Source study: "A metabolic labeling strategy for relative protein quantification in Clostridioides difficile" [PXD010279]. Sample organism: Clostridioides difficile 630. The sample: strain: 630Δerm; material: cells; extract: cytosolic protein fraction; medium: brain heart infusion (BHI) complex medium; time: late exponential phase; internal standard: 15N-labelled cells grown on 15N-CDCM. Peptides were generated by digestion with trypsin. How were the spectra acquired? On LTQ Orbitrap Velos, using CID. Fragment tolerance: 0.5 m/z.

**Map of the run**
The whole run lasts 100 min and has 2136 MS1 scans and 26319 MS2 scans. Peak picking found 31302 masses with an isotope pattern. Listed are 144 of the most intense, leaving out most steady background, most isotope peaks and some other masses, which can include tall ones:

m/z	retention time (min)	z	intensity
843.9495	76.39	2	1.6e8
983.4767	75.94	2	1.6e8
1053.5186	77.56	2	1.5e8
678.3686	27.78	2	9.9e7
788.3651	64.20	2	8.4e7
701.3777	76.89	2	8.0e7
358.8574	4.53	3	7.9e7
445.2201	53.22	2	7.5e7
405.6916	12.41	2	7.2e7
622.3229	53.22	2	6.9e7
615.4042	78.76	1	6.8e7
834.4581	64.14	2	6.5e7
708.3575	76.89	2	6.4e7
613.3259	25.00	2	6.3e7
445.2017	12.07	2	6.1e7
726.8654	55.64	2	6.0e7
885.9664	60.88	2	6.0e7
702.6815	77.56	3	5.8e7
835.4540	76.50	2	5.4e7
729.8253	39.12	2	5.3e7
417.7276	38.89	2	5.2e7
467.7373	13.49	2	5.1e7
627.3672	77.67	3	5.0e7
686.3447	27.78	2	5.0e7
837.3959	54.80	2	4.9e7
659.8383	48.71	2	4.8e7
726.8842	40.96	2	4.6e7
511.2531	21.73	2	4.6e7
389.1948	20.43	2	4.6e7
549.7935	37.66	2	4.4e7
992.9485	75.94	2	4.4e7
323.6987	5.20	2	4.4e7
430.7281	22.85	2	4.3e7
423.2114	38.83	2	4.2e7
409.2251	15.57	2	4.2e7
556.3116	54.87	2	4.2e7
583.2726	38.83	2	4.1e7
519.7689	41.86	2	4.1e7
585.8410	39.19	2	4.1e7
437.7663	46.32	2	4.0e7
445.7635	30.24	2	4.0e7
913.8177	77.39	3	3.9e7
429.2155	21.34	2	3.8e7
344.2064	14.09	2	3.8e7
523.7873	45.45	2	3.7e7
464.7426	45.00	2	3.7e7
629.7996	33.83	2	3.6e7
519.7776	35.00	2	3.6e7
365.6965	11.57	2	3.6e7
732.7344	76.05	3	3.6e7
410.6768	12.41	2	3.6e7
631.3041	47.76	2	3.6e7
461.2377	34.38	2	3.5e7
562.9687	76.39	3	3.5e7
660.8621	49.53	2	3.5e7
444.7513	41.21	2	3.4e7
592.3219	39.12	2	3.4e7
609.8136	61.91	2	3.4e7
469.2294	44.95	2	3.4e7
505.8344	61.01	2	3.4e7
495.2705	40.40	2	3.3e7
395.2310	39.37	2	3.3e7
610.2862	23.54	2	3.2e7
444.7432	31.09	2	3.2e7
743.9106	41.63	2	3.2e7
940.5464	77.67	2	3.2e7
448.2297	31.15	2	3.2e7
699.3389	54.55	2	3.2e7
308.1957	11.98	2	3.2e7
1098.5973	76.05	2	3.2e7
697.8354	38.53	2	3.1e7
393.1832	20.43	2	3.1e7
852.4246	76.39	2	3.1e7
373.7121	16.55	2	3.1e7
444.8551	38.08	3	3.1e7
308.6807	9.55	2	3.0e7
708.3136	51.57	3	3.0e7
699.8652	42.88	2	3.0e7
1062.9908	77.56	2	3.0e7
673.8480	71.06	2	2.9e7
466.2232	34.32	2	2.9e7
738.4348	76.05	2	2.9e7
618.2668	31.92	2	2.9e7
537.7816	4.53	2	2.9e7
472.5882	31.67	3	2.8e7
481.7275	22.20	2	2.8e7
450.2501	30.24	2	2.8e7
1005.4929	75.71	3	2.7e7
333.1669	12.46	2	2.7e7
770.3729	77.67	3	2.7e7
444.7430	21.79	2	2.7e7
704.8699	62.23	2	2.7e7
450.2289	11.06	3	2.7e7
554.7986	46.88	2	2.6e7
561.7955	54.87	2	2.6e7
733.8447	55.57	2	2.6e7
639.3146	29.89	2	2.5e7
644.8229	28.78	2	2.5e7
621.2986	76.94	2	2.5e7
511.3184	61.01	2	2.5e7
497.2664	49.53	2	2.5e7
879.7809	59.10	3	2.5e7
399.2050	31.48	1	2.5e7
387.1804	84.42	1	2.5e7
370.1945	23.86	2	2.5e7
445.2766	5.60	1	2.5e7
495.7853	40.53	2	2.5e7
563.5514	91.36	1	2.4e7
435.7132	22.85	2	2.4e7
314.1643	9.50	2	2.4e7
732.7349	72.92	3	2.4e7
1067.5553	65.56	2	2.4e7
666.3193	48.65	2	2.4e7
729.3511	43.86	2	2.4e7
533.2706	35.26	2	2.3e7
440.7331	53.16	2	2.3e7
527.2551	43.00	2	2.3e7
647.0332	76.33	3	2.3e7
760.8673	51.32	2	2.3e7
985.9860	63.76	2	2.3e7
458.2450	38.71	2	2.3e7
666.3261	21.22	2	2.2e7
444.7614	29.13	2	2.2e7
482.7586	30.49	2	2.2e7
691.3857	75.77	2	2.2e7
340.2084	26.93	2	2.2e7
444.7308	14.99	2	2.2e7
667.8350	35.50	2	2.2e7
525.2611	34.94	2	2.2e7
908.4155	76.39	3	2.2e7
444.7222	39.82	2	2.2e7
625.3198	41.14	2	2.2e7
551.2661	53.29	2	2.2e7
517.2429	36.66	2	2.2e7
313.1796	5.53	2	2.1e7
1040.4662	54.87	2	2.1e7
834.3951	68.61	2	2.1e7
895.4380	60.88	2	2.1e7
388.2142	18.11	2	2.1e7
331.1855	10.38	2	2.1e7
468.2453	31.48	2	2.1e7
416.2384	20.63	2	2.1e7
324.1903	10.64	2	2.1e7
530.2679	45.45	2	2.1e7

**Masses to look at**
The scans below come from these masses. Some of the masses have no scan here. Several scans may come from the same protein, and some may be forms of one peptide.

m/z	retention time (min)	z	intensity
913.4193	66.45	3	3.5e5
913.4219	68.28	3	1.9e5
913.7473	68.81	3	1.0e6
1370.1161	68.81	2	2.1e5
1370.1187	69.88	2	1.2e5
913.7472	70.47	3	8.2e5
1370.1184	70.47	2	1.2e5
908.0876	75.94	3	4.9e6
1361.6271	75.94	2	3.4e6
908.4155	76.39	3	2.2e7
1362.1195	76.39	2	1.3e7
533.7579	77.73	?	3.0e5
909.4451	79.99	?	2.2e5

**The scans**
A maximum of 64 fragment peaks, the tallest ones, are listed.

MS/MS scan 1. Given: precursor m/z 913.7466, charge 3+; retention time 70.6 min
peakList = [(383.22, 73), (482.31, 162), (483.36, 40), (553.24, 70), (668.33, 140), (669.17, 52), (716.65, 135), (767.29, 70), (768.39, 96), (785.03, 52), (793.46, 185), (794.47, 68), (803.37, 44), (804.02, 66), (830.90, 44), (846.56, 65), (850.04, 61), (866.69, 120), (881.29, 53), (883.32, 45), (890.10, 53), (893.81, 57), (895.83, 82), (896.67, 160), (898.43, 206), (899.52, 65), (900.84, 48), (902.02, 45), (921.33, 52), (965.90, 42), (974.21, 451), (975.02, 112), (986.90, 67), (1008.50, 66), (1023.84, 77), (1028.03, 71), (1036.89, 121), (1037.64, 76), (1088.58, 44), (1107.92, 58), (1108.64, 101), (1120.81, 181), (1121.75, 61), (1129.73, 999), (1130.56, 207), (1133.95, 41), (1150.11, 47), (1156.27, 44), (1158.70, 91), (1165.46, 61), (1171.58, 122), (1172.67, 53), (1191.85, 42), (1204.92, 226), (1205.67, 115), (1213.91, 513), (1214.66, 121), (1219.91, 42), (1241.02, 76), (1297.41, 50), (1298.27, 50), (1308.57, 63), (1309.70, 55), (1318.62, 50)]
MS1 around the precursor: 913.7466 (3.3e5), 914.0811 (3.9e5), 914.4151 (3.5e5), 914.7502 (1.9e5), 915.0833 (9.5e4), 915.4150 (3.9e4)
Top hit: VDVPAPDVNTN(deam)GQIM(ox)SWMVDEYNK
Confidence: 0.90
Not ruled out: VDVPAPDVNTNGQ(deam)IM(ox)SWMVDEYNK, 0.05
Source protein: NAD-specific glutamate dehydrogenase (gluD, P27346)
Annotation (best match): 383.22 (a4), 482.31 (b5), 483.36 (b5+i), 553.24 (y4), 668.33 (y5), 669.17 (y5+i), 716.65 (y11^2), 785.03 (b15^2), 793.46 (b8), 794.47 (b8+i), 866.69 (y14^2), 898.43 (y7), 899.52 (y7+i), 974.21 (y16^2), 1008.50 (b10), 1036.89 (b19^2), 1129.73 (y19^2), 1158.70 (b21^2), 1171.58 (y9), 1172.67 (y9+i), 1213.91 (y21^2), 1308.57 (b13), 1309.70 (b13+i), 1318.62 (y10)

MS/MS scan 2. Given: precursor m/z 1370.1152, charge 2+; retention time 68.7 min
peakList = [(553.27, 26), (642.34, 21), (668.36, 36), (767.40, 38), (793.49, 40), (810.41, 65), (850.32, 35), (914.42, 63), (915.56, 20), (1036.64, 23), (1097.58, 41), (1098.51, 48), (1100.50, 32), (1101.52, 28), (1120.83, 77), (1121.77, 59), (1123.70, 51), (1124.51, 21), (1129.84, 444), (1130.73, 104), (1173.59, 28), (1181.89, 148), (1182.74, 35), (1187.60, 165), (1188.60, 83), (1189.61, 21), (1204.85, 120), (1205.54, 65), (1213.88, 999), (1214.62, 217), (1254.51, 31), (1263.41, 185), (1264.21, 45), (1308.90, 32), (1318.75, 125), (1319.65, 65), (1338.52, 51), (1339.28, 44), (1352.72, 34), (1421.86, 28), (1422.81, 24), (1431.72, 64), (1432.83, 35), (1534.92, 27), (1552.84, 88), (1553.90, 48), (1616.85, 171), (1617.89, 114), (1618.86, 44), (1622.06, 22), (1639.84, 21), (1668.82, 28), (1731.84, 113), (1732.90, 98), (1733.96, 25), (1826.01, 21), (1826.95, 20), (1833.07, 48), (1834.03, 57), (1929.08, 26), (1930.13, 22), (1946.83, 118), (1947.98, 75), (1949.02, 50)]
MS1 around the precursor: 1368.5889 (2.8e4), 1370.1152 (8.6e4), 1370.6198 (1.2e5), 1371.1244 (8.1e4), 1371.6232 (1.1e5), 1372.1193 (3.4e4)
The same neutral mass as scan 1, in a different charge state, but 2 min earlier. A modification may sit on another residue here, which would move the fragments between the two sites. The peaks in common include scan 1's b8, y4, y5, y10, y19^2 and y21^2.
Top hit: VDVPAPDVNTN(deam)GQIMSWM(ox)VDEYNK
Confidence: 0.98
Source protein: NAD-specific glutamate dehydrogenase (gluD, P27346)
Annotation: 553.27 (y4), 668.36 (y5), 767.40 (y6), 793.49 (b8), 914.42 (y7), 915.56 (y7+i), 1100.50 (y8), 1101.52 (y8+i), 1123.70 (b11), 1124.51 (b11+i), 1129.84 (y19^2), 1187.60 (y9), 1188.60 (y9+i), 1204.85 (y21-H2O^2), 1213.88 (y21^2), 1263.41 (y22^2), 1318.75 (y10), 1319.65 (y10+i), 1421.86 (b14), 1422.81 (b14+i), 1431.72 (y11), 1432.83 (y11+i), 1534.92 (b15-H2O), 1552.84 (b15), 1553.90 (b15+i), 1616.85 (y13), 1617.89 (y13+i), 1639.84 (b16), 1731.84 (y14), 1732.90 (y14+i), 1826.01 (b17), 1826.95 (b17+i), 1946.83 (y16), 1947.98 (y16+i)

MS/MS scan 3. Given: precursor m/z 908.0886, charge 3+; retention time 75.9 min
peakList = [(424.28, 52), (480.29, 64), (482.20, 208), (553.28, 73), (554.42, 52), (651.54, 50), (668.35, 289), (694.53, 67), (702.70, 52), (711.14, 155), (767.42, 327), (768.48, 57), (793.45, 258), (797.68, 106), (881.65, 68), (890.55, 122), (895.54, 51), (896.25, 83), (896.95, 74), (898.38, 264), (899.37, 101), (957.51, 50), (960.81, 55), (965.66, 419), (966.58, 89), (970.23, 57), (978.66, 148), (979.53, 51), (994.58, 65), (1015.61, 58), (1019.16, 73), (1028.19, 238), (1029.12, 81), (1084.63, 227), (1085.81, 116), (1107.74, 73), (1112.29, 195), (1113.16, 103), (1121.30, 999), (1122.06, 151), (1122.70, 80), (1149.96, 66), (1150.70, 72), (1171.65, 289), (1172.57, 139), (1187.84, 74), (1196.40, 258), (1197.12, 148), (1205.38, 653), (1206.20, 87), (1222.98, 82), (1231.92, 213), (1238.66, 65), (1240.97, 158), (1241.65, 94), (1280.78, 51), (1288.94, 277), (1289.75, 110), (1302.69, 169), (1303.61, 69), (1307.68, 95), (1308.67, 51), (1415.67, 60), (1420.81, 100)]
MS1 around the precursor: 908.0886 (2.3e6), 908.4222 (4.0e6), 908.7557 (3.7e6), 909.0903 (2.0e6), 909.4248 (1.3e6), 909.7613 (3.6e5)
Against scan 2, this peptide measures about 16.97 Da lighter. Recurring here: scan 2's b8, y4, y5 and y6. Shifted by that mass, divided by the ion's charge: that scan's y19^2 to 1121.30, y21^2 to 1205.38.
Top hit: VDVPAPDVNTNGQIMSWMVDEYNK
Confidence: 0.99
Source protein: NAD-specific glutamate dehydrogenase (gluD, P27346)
Annotation: 424.28 (y3), 482.20 (b5), 553.28 (y4), 668.35 (y5), 694.53 (b7), 711.14 (b14^2), 767.42 (y6), 768.48 (y6+i), 793.45 (b8), 890.55 (b9-NH3), 898.38 (y7), 899.37 (y7+i), 965.66 (y16^2), 978.66 (b18^2), 1019.16 (b19-H2O^2), 1028.19 (b19^2), 1084.63 (y8), 1112.29 (y19-H2O^2), 1121.30 (y19^2), 1122.70 (b11), 1171.65 (y9), 1172.57 (y9+i), 1205.38 (y21^2), 1231.92 (b22^2), 1288.94 (b23^2), 1302.69 (y10), 1303.61 (y10+i), 1307.68 (b13), 1308.67 (b13+i), 1415.67 (y11), 1420.81 (b14)

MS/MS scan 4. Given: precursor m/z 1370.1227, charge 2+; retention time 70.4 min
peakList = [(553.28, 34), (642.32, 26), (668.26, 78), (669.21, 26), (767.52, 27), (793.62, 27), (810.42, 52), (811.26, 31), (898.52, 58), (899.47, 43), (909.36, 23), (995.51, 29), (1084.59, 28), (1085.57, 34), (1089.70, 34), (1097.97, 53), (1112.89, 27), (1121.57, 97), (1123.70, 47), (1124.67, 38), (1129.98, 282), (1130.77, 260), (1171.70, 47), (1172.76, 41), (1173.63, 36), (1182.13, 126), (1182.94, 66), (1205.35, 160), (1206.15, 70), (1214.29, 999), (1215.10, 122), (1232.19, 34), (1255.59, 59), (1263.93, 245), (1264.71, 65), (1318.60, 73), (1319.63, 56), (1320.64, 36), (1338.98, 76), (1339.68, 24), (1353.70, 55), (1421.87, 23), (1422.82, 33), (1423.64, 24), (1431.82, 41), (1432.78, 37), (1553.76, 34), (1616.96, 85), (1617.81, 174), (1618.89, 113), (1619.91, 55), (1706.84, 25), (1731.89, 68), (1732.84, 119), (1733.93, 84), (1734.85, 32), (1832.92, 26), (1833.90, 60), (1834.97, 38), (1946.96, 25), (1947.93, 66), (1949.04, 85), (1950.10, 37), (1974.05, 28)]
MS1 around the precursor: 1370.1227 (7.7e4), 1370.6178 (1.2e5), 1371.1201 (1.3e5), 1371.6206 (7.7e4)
Same neutral mass as scan 1, in a different charge state and at about the same time. Recurring here: that scan's b8, y4, y5, y7, y9, y10 and y19^2.
Top hit: VDVPAPDVNTN(deam)GQIM(ox)SWMVDEYNK
Confidence: 0.95
Source protein: NAD-specific glutamate dehydrogenase (gluD, P27346)
Annotation: 553.28 (y4), 668.26 (y5), 669.21 (y5+i), 767.52 (y6), 793.62 (b8), 898.52 (y7), 899.47 (y7+i), 1084.59 (y8), 1123.70 (b11), 1124.67 (b11+i), 1129.98 (y19^2), 1171.70 (y9), 1172.76 (y9+i), 1318.60 (y10), 1319.63 (y10+i), 1421.87 (b14), 1431.82 (y11), 1432.78 (y11+i), 1616.96 (y13), 1731.89 (y14), 1832.92 (y15), 1946.96 (y16)

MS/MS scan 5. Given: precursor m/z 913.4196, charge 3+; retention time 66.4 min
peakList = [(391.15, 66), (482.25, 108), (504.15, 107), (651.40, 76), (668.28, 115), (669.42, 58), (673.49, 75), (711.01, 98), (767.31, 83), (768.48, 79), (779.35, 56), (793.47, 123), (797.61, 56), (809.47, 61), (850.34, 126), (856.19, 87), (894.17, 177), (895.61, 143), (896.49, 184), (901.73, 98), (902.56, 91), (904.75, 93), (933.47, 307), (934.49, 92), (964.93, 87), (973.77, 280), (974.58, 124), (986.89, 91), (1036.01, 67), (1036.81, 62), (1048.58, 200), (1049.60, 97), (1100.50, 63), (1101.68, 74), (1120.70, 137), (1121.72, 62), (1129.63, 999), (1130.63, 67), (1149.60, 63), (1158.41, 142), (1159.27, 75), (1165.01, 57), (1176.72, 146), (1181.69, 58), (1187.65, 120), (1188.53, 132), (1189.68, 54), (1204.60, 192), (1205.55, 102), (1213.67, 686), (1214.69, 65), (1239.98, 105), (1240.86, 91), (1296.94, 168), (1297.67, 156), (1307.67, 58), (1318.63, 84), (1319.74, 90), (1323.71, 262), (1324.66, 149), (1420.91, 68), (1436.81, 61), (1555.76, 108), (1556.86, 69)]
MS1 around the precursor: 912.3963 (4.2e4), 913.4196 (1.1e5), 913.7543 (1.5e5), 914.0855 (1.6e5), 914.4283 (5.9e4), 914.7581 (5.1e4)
Compared with scan 2, the neutral mass is about 0.98 Da lighter. Shared peaks include scan 2's b8, y5, y6, y8, y9 and y10.
Top hit: VDVPAPDVNTNGQIMSWM(ox)VDEYNK
Confidence: 0.90
Source protein: NAD-specific glutamate dehydrogenase (gluD, P27346)
Annotation: 482.25 (b5), 668.28 (y5), 669.42 (y5+i), 711.01 (b14^2), 767.31 (y6), 793.47 (b8), 896.49 (y7-H2O), 973.77 (y16^2), 986.89 (b18^2), 1036.01 (b19^2), 1100.50 (y8), 1158.41 (b21^2), 1165.01 (y20^2), 1187.65 (y9), 1239.98 (b22^2), 1296.94 (b23^2), 1307.67 (b13), 1318.63 (y10), 1420.91 (b14)

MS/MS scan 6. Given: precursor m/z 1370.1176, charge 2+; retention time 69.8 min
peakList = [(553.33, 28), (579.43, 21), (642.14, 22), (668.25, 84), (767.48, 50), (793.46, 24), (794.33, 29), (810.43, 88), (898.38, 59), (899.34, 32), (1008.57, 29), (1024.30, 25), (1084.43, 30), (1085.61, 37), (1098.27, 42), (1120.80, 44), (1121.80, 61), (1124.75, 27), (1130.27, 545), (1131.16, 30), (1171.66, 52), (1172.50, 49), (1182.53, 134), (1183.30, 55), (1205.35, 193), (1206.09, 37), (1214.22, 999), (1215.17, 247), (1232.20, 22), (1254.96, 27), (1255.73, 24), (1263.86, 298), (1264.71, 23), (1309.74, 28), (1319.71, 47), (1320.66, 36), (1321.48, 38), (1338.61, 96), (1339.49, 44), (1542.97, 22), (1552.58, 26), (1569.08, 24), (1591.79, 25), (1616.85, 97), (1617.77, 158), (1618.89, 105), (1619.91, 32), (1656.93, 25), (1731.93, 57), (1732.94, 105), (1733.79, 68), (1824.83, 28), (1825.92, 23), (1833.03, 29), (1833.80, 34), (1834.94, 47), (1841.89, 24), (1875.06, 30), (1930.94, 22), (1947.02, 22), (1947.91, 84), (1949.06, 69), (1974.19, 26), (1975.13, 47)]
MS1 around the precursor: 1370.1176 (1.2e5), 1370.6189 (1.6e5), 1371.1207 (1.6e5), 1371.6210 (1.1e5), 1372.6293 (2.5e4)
The same neutral mass as scan 1, in a different charge state. Recurring here: scan 1's b8, b10, y4, y5, y7 and y9.
Top hit: VDVPAPDVNTN(deam)GQIM(ox)SWMVDEYNK
Confidence: 0.80
Not ruled out: VDVPAPDVNTNGQ(deam)IM(ox)SWMVDEYNK, 0.10
Source protein: NAD-specific glutamate dehydrogenase (gluD, P27346)
Annotation (best match): 553.33 (y4), 579.43 (b6), 668.25 (y5), 767.48 (y6), 793.46 (b8), 898.38 (y7), 899.34 (y7+i), 1008.57 (b10), 1084.43 (y8), 1171.66 (y9), 1616.85 (y13), 1731.93 (y14), 1824.83 (b17-NH3), 1825.92 (b17-NH3+i), 1833.03 (y15), 1841.89 (b17), 1947.02 (y16)

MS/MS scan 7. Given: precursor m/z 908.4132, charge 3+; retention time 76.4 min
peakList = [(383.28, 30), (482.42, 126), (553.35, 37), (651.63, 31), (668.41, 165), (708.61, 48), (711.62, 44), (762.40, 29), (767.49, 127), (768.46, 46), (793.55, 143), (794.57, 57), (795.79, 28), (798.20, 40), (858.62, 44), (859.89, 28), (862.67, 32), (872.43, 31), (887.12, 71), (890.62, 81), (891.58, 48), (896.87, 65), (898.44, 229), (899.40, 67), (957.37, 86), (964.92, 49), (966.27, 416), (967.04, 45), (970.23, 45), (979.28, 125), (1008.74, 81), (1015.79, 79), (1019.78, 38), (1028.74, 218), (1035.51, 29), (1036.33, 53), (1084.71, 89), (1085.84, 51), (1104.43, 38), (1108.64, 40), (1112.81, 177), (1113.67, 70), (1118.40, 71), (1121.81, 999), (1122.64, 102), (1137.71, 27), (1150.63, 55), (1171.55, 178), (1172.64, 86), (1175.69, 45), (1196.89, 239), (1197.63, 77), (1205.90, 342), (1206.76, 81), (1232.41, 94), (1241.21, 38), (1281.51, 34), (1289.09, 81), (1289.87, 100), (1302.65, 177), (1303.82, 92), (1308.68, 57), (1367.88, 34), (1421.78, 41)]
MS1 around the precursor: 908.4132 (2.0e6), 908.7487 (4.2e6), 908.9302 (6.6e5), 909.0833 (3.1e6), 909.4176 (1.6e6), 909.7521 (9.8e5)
Relative to scan 3, the neutral mass is about 0.97 Da heavier. Recurring here: that scan's b23^2, y4, y5, y6, y7, y8, y9 and y10.
Top hit: VDVPAPDVNTN(deam)GQIMSWMVDEYNK
Confidence: 0.65
Not ruled out: VDVPAPDVNTNGQ(deam)IMSWMVDEYNK, 0.30
Source protein: NAD-specific glutamate dehydrogenase (gluD, P27346)
Annotation (best match): 482.42 (b5), 553.35 (y4), 668.41 (y5), 708.61 (y11^2), 711.62 (b14^2), 767.49 (y6), 768.46 (y6+i), 793.55 (b8), 794.57 (b8+i), 858.62 (y14^2), 890.62 (b9-NH3), 891.58 (b9-NH3+i), 898.44 (y7), 899.40 (y7+i), 966.27 (y16^2), 979.28 (b18^2), 1008.74 (b10), 1015.79 (y17^2), 1028.74 (b19^2), 1084.71 (y8), 1085.84 (y8+i), 1112.81 (y19-H2O^2), 1121.81 (y19^2), 1150.63 (b21^2), 1171.55 (y9), 1172.64 (y9+i), 1196.89 (y21-H2O^2), 1205.90 (y21^2), 1232.41 (b22^2), 1289.09 (b23^2), 1302.65 (y10), 1303.82 (y10+i), 1308.68 (b13), 1421.78 (b14)

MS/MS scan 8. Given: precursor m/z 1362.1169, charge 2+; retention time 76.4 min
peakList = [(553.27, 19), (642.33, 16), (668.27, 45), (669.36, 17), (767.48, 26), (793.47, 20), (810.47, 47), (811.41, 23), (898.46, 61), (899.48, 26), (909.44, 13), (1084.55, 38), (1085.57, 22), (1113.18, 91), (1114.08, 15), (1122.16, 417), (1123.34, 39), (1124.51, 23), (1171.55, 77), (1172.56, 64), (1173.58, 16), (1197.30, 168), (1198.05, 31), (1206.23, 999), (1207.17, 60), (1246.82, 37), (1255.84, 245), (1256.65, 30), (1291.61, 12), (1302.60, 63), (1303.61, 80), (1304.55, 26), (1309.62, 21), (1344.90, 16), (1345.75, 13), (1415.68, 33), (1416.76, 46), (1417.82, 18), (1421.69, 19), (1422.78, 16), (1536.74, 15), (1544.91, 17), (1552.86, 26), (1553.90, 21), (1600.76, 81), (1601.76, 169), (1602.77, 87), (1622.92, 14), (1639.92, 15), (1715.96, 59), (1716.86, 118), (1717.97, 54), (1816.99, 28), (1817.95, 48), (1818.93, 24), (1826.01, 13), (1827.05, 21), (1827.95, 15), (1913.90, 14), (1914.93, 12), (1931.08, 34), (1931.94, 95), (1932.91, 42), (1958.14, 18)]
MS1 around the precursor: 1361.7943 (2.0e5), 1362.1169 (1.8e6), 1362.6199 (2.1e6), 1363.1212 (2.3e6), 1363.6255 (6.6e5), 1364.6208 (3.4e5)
Compared with scan 3, the neutral mass is about 0.98 Da heavier. The peaks in common include that scan's y4, y5, y6, y7, y8, y9, y10 and y11.
Top hit: VDVPAPDVNTN(deam)GQIMSWMVDEYNK
Confidence: 0.95
Source protein: NAD-specific glutamate dehydrogenase (gluD, P27346)
Annotation: 553.27 (y4), 668.27 (y5), 669.36 (y5+i), 767.48 (y6), 793.47 (b8), 898.46 (y7), 899.48 (y7+i), 1084.55 (y8), 1085.57 (y8+i), 1171.55 (y9), 1172.56 (y9+i), 1291.61 (b13-NH3), 1302.60 (y10), 1303.61 (y23-H2O^2), 1415.68 (y11), 1421.69 (b14), 1422.78 (b14+i), 1552.86 (b15), 1553.90 (b15+i), 1600.76 (y13)

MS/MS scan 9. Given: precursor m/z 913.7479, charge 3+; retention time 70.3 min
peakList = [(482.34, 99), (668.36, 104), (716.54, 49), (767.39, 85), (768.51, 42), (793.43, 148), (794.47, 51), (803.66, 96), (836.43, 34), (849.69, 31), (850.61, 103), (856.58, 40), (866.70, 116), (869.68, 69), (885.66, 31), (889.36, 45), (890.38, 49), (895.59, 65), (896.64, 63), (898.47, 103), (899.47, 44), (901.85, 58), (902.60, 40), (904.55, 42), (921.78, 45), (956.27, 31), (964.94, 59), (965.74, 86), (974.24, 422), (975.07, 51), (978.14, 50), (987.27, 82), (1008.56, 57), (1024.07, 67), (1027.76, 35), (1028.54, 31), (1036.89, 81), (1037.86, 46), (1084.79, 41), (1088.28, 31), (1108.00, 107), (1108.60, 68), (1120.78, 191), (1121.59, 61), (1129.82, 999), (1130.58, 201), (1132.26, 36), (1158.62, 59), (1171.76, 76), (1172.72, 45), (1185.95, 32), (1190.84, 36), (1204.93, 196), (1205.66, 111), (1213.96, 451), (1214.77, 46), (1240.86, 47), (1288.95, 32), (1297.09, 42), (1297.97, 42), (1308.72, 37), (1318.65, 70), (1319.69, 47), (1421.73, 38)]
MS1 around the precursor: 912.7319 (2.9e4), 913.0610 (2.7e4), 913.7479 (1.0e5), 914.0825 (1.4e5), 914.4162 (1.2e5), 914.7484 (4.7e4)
Same precursor as scan 1 and at about the same time. The peaks in common include scan 1's b21^2, y5, y7, y10, y14^2, y16^2, y19^2 and y21^2.
Top hit: VDVPAPDVNTN(deam)GQIM(ox)SWMVDEYNK
Confidence: 0.80
Not ruled out: VDVPAPDVNTNGQ(deam)IM(ox)SWMVDEYNK, 0.05
Source protein: NAD-specific glutamate dehydrogenase (gluD, P27346)
Annotation (best match): 482.34 (b5), 668.36 (y5), 767.39 (y6), 768.51 (y6+i), 793.43 (b8), 794.47 (b8+i), 866.70 (y14^2), 898.47 (y7), 899.47 (y7+i), 974.24 (y16^2), 987.27 (b18^2), 1008.56 (b10), 1036.89 (b19^2), 1120.78 (y19-H2O^2), 1129.82 (y19^2), 1158.62 (b21^2), 1213.96 (y21^2), 1297.09 (b23^2), 1308.72 (b13), 1318.65 (y10), 1319.69 (y10+i), 1421.73 (b14)

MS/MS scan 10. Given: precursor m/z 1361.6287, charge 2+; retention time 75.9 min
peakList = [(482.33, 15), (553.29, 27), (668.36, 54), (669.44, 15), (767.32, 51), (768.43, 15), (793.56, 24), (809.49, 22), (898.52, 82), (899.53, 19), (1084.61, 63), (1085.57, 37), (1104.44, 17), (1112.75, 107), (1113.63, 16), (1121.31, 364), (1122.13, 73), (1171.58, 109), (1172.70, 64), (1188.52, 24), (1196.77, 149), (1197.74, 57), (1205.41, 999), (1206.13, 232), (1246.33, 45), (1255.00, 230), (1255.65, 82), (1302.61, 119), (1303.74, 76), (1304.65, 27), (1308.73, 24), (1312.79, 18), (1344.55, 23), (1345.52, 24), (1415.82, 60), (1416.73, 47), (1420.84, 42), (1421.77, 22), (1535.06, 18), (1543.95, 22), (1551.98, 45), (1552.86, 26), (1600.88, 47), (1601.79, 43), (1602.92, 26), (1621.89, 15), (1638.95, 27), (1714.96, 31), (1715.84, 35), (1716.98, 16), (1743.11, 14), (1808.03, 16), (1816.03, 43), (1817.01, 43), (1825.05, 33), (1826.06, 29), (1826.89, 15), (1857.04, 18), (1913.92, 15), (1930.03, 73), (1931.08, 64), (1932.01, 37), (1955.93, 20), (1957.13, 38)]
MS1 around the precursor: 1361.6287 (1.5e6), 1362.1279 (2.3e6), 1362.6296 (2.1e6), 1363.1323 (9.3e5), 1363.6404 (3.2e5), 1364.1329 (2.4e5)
Same neutral mass as scan 3, at another charge and at about the same time. The peaks in common include scan 3's y6, y7, y8, y9, y10, y11, y19^2 and y21^2.
Top hit: VDVPAPDVNTNGQIMSWMVDEYNK
Confidence: 0.99
Source protein: NAD-specific glutamate dehydrogenase (gluD, P27346)
Annotation: 482.33 (b5), 553.29 (y4), 668.36 (y5), 669.44 (y5+i), 767.32 (y6), 768.43 (y6+i), 793.56 (b8), 898.52 (y7), 899.53 (y7+i), 1084.61 (y8), 1085.57 (y8+i), 1121.31 (y19^2), 1171.58 (y9), 1172.70 (y9+i), 1205.41 (y21^2), 1255.00 (y22^2), 1302.61 (y10), 1303.74 (y10+i), 1415.82 (y11), 1416.73 (y11+i), 1420.84 (b14), 1421.77 (b14+i), 1543.95 (y12), 1551.98 (b15), 1552.86 (b15+i), 1600.88 (y13), 1601.79 (y13+i), 1621.89 (b16-NH3), 1638.95 (b16), 1714.96 (y14), 1715.84 (y14+i), 1816.03 (y15), 1817.01 (y15+i), 1825.05 (b17), 1826.06 (b17+i), 1930.03 (y16), 1931.08 (y16+i), 1955.93 (b18)

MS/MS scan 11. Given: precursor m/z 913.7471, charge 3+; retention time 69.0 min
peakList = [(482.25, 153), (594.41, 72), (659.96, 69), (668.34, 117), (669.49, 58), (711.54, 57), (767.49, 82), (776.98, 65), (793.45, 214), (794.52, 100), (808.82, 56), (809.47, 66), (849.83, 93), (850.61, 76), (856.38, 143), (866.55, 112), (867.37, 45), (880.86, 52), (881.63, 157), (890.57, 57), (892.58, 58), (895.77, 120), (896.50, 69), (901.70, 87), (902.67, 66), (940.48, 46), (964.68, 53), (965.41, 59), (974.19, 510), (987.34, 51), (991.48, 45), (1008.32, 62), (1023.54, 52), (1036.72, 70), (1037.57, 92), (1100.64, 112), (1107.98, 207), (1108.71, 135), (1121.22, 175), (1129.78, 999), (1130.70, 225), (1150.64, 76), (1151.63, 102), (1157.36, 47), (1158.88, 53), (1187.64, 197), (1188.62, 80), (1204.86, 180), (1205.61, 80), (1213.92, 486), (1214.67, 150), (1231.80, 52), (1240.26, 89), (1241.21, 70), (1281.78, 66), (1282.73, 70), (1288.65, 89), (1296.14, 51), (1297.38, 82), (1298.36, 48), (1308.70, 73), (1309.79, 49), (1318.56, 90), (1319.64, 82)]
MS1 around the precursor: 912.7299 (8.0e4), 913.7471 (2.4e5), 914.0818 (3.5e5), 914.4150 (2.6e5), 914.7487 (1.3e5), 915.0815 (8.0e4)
The same precursor as scan 1, but 2 min earlier. A modification may sit on another residue here, which would move the fragments between the two sites. Shared peaks include scan 1's b8, b13, y5, y10, y14^2, y16^2, y19^2 and y21^2.
Top hit: VDVPAPDVNTN(deam)GQIMSWM(ox)VDEYNK
Confidence: 0.90
Not ruled out: VDVPAPDVNTNGQ(deam)IMSWM(ox)VDEYNK, 0.05
Source protein: NAD-specific glutamate dehydrogenase (gluD, P27346)
Annotation (best match): 482.25 (b5), 594.41 (y9^2), 659.96 (y10^2), 668.34 (y5), 669.49 (y5+i), 711.54 (b14^2), 767.49 (y6), 776.98 (b15^2), 793.45 (b8), 794.52 (b8+i), 808.82 (y13^2), 866.55 (y14^2), 896.50 (y7-H2O), 974.19 (y16^2), 991.48 (b10-NH3), 1023.54 (y17^2), 1100.64 (y8), 1129.78 (y19^2), 1187.64 (y9), 1188.62 (y9+i), 1213.92 (y21^2), 1240.26 (b22^2), 1297.38 (b23^2), 1308.70 (b13), 1309.79 (b13+i), 1318.56 (y10), 1319.64 (y10+i)

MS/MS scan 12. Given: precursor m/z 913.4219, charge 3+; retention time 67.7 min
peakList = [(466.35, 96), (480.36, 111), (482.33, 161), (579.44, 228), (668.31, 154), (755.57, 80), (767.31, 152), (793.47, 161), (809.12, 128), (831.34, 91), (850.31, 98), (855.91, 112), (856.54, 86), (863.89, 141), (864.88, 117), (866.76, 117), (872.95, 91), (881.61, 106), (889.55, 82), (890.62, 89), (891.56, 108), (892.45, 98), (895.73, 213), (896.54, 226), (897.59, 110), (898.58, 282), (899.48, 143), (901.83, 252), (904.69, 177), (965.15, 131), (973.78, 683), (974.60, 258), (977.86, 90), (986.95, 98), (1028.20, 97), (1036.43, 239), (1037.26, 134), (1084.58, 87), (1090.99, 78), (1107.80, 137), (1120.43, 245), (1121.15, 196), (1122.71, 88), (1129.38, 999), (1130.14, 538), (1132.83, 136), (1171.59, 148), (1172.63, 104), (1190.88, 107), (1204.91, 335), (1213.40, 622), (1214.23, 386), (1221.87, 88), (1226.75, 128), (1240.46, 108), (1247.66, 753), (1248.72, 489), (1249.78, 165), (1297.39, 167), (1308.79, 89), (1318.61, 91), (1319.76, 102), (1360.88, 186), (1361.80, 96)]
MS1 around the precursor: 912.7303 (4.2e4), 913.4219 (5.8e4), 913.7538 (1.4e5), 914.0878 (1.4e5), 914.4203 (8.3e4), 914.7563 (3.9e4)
Same precursor as scan 5. A modification may sit on another residue here, which would move the fragments between the two sites. The peaks in common include that scan's b5, b8, y5, y6, y10 and y16^2.
Top hit: VDVPAPDVNTNGQIM(ox)SWMVDEYNK
Confidence: 0.99
Source protein: NAD-specific glutamate dehydrogenase (gluD, P27346)
Annotation: 482.33 (b5), 579.44 (b6), 668.31 (y5), 767.31 (y6), 793.47 (b8), 809.12 (y13^2), 889.55 (b9-H2O), 898.58 (y7), 899.48 (y7+i), 973.78 (y16^2), 1084.58 (y8), 1122.71 (b11), 1129.38 (y19^2), 1171.59 (y9), 1172.63 (y9+i), 1213.40 (y21^2), 1318.61 (y10)

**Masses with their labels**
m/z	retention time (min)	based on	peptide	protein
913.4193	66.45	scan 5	VDVPAPDVNTNGQIMSWM(ox)VDEYNK	gluD
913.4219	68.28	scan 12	VDVPAPDVNTNGQIM(ox)SWMVDEYNK	gluD
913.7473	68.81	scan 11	VDVPAPDVNTN(deam)GQIMSWM(ox)VDEYNK (site uncertain)	gluD
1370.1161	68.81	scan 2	VDVPAPDVNTN(deam)GQIMSWM(ox)VDEYNK	gluD
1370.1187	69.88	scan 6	VDVPAPDVNTN(deam)GQIM(ox)SWMVDEYNK (site uncertain)	gluD
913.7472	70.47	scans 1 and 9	VDVPAPDVNTN(deam)GQIM(ox)SWMVDEYNK (site uncertain)	gluD
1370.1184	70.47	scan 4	VDVPAPDVNTN(deam)GQIM(ox)SWMVDEYNK	gluD
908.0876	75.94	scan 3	VDVPAPDVNTNGQIMSWMVDEYNK	gluD
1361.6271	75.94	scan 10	VDVPAPDVNTNGQIMSWMVDEYNK	gluD
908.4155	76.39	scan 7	VDVPAPDVNTN(deam)GQIMSWMVDEYNK (site uncertain)	gluD
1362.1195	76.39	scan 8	VDVPAPDVNTN(deam)GQIMSWMVDEYNK	gluD
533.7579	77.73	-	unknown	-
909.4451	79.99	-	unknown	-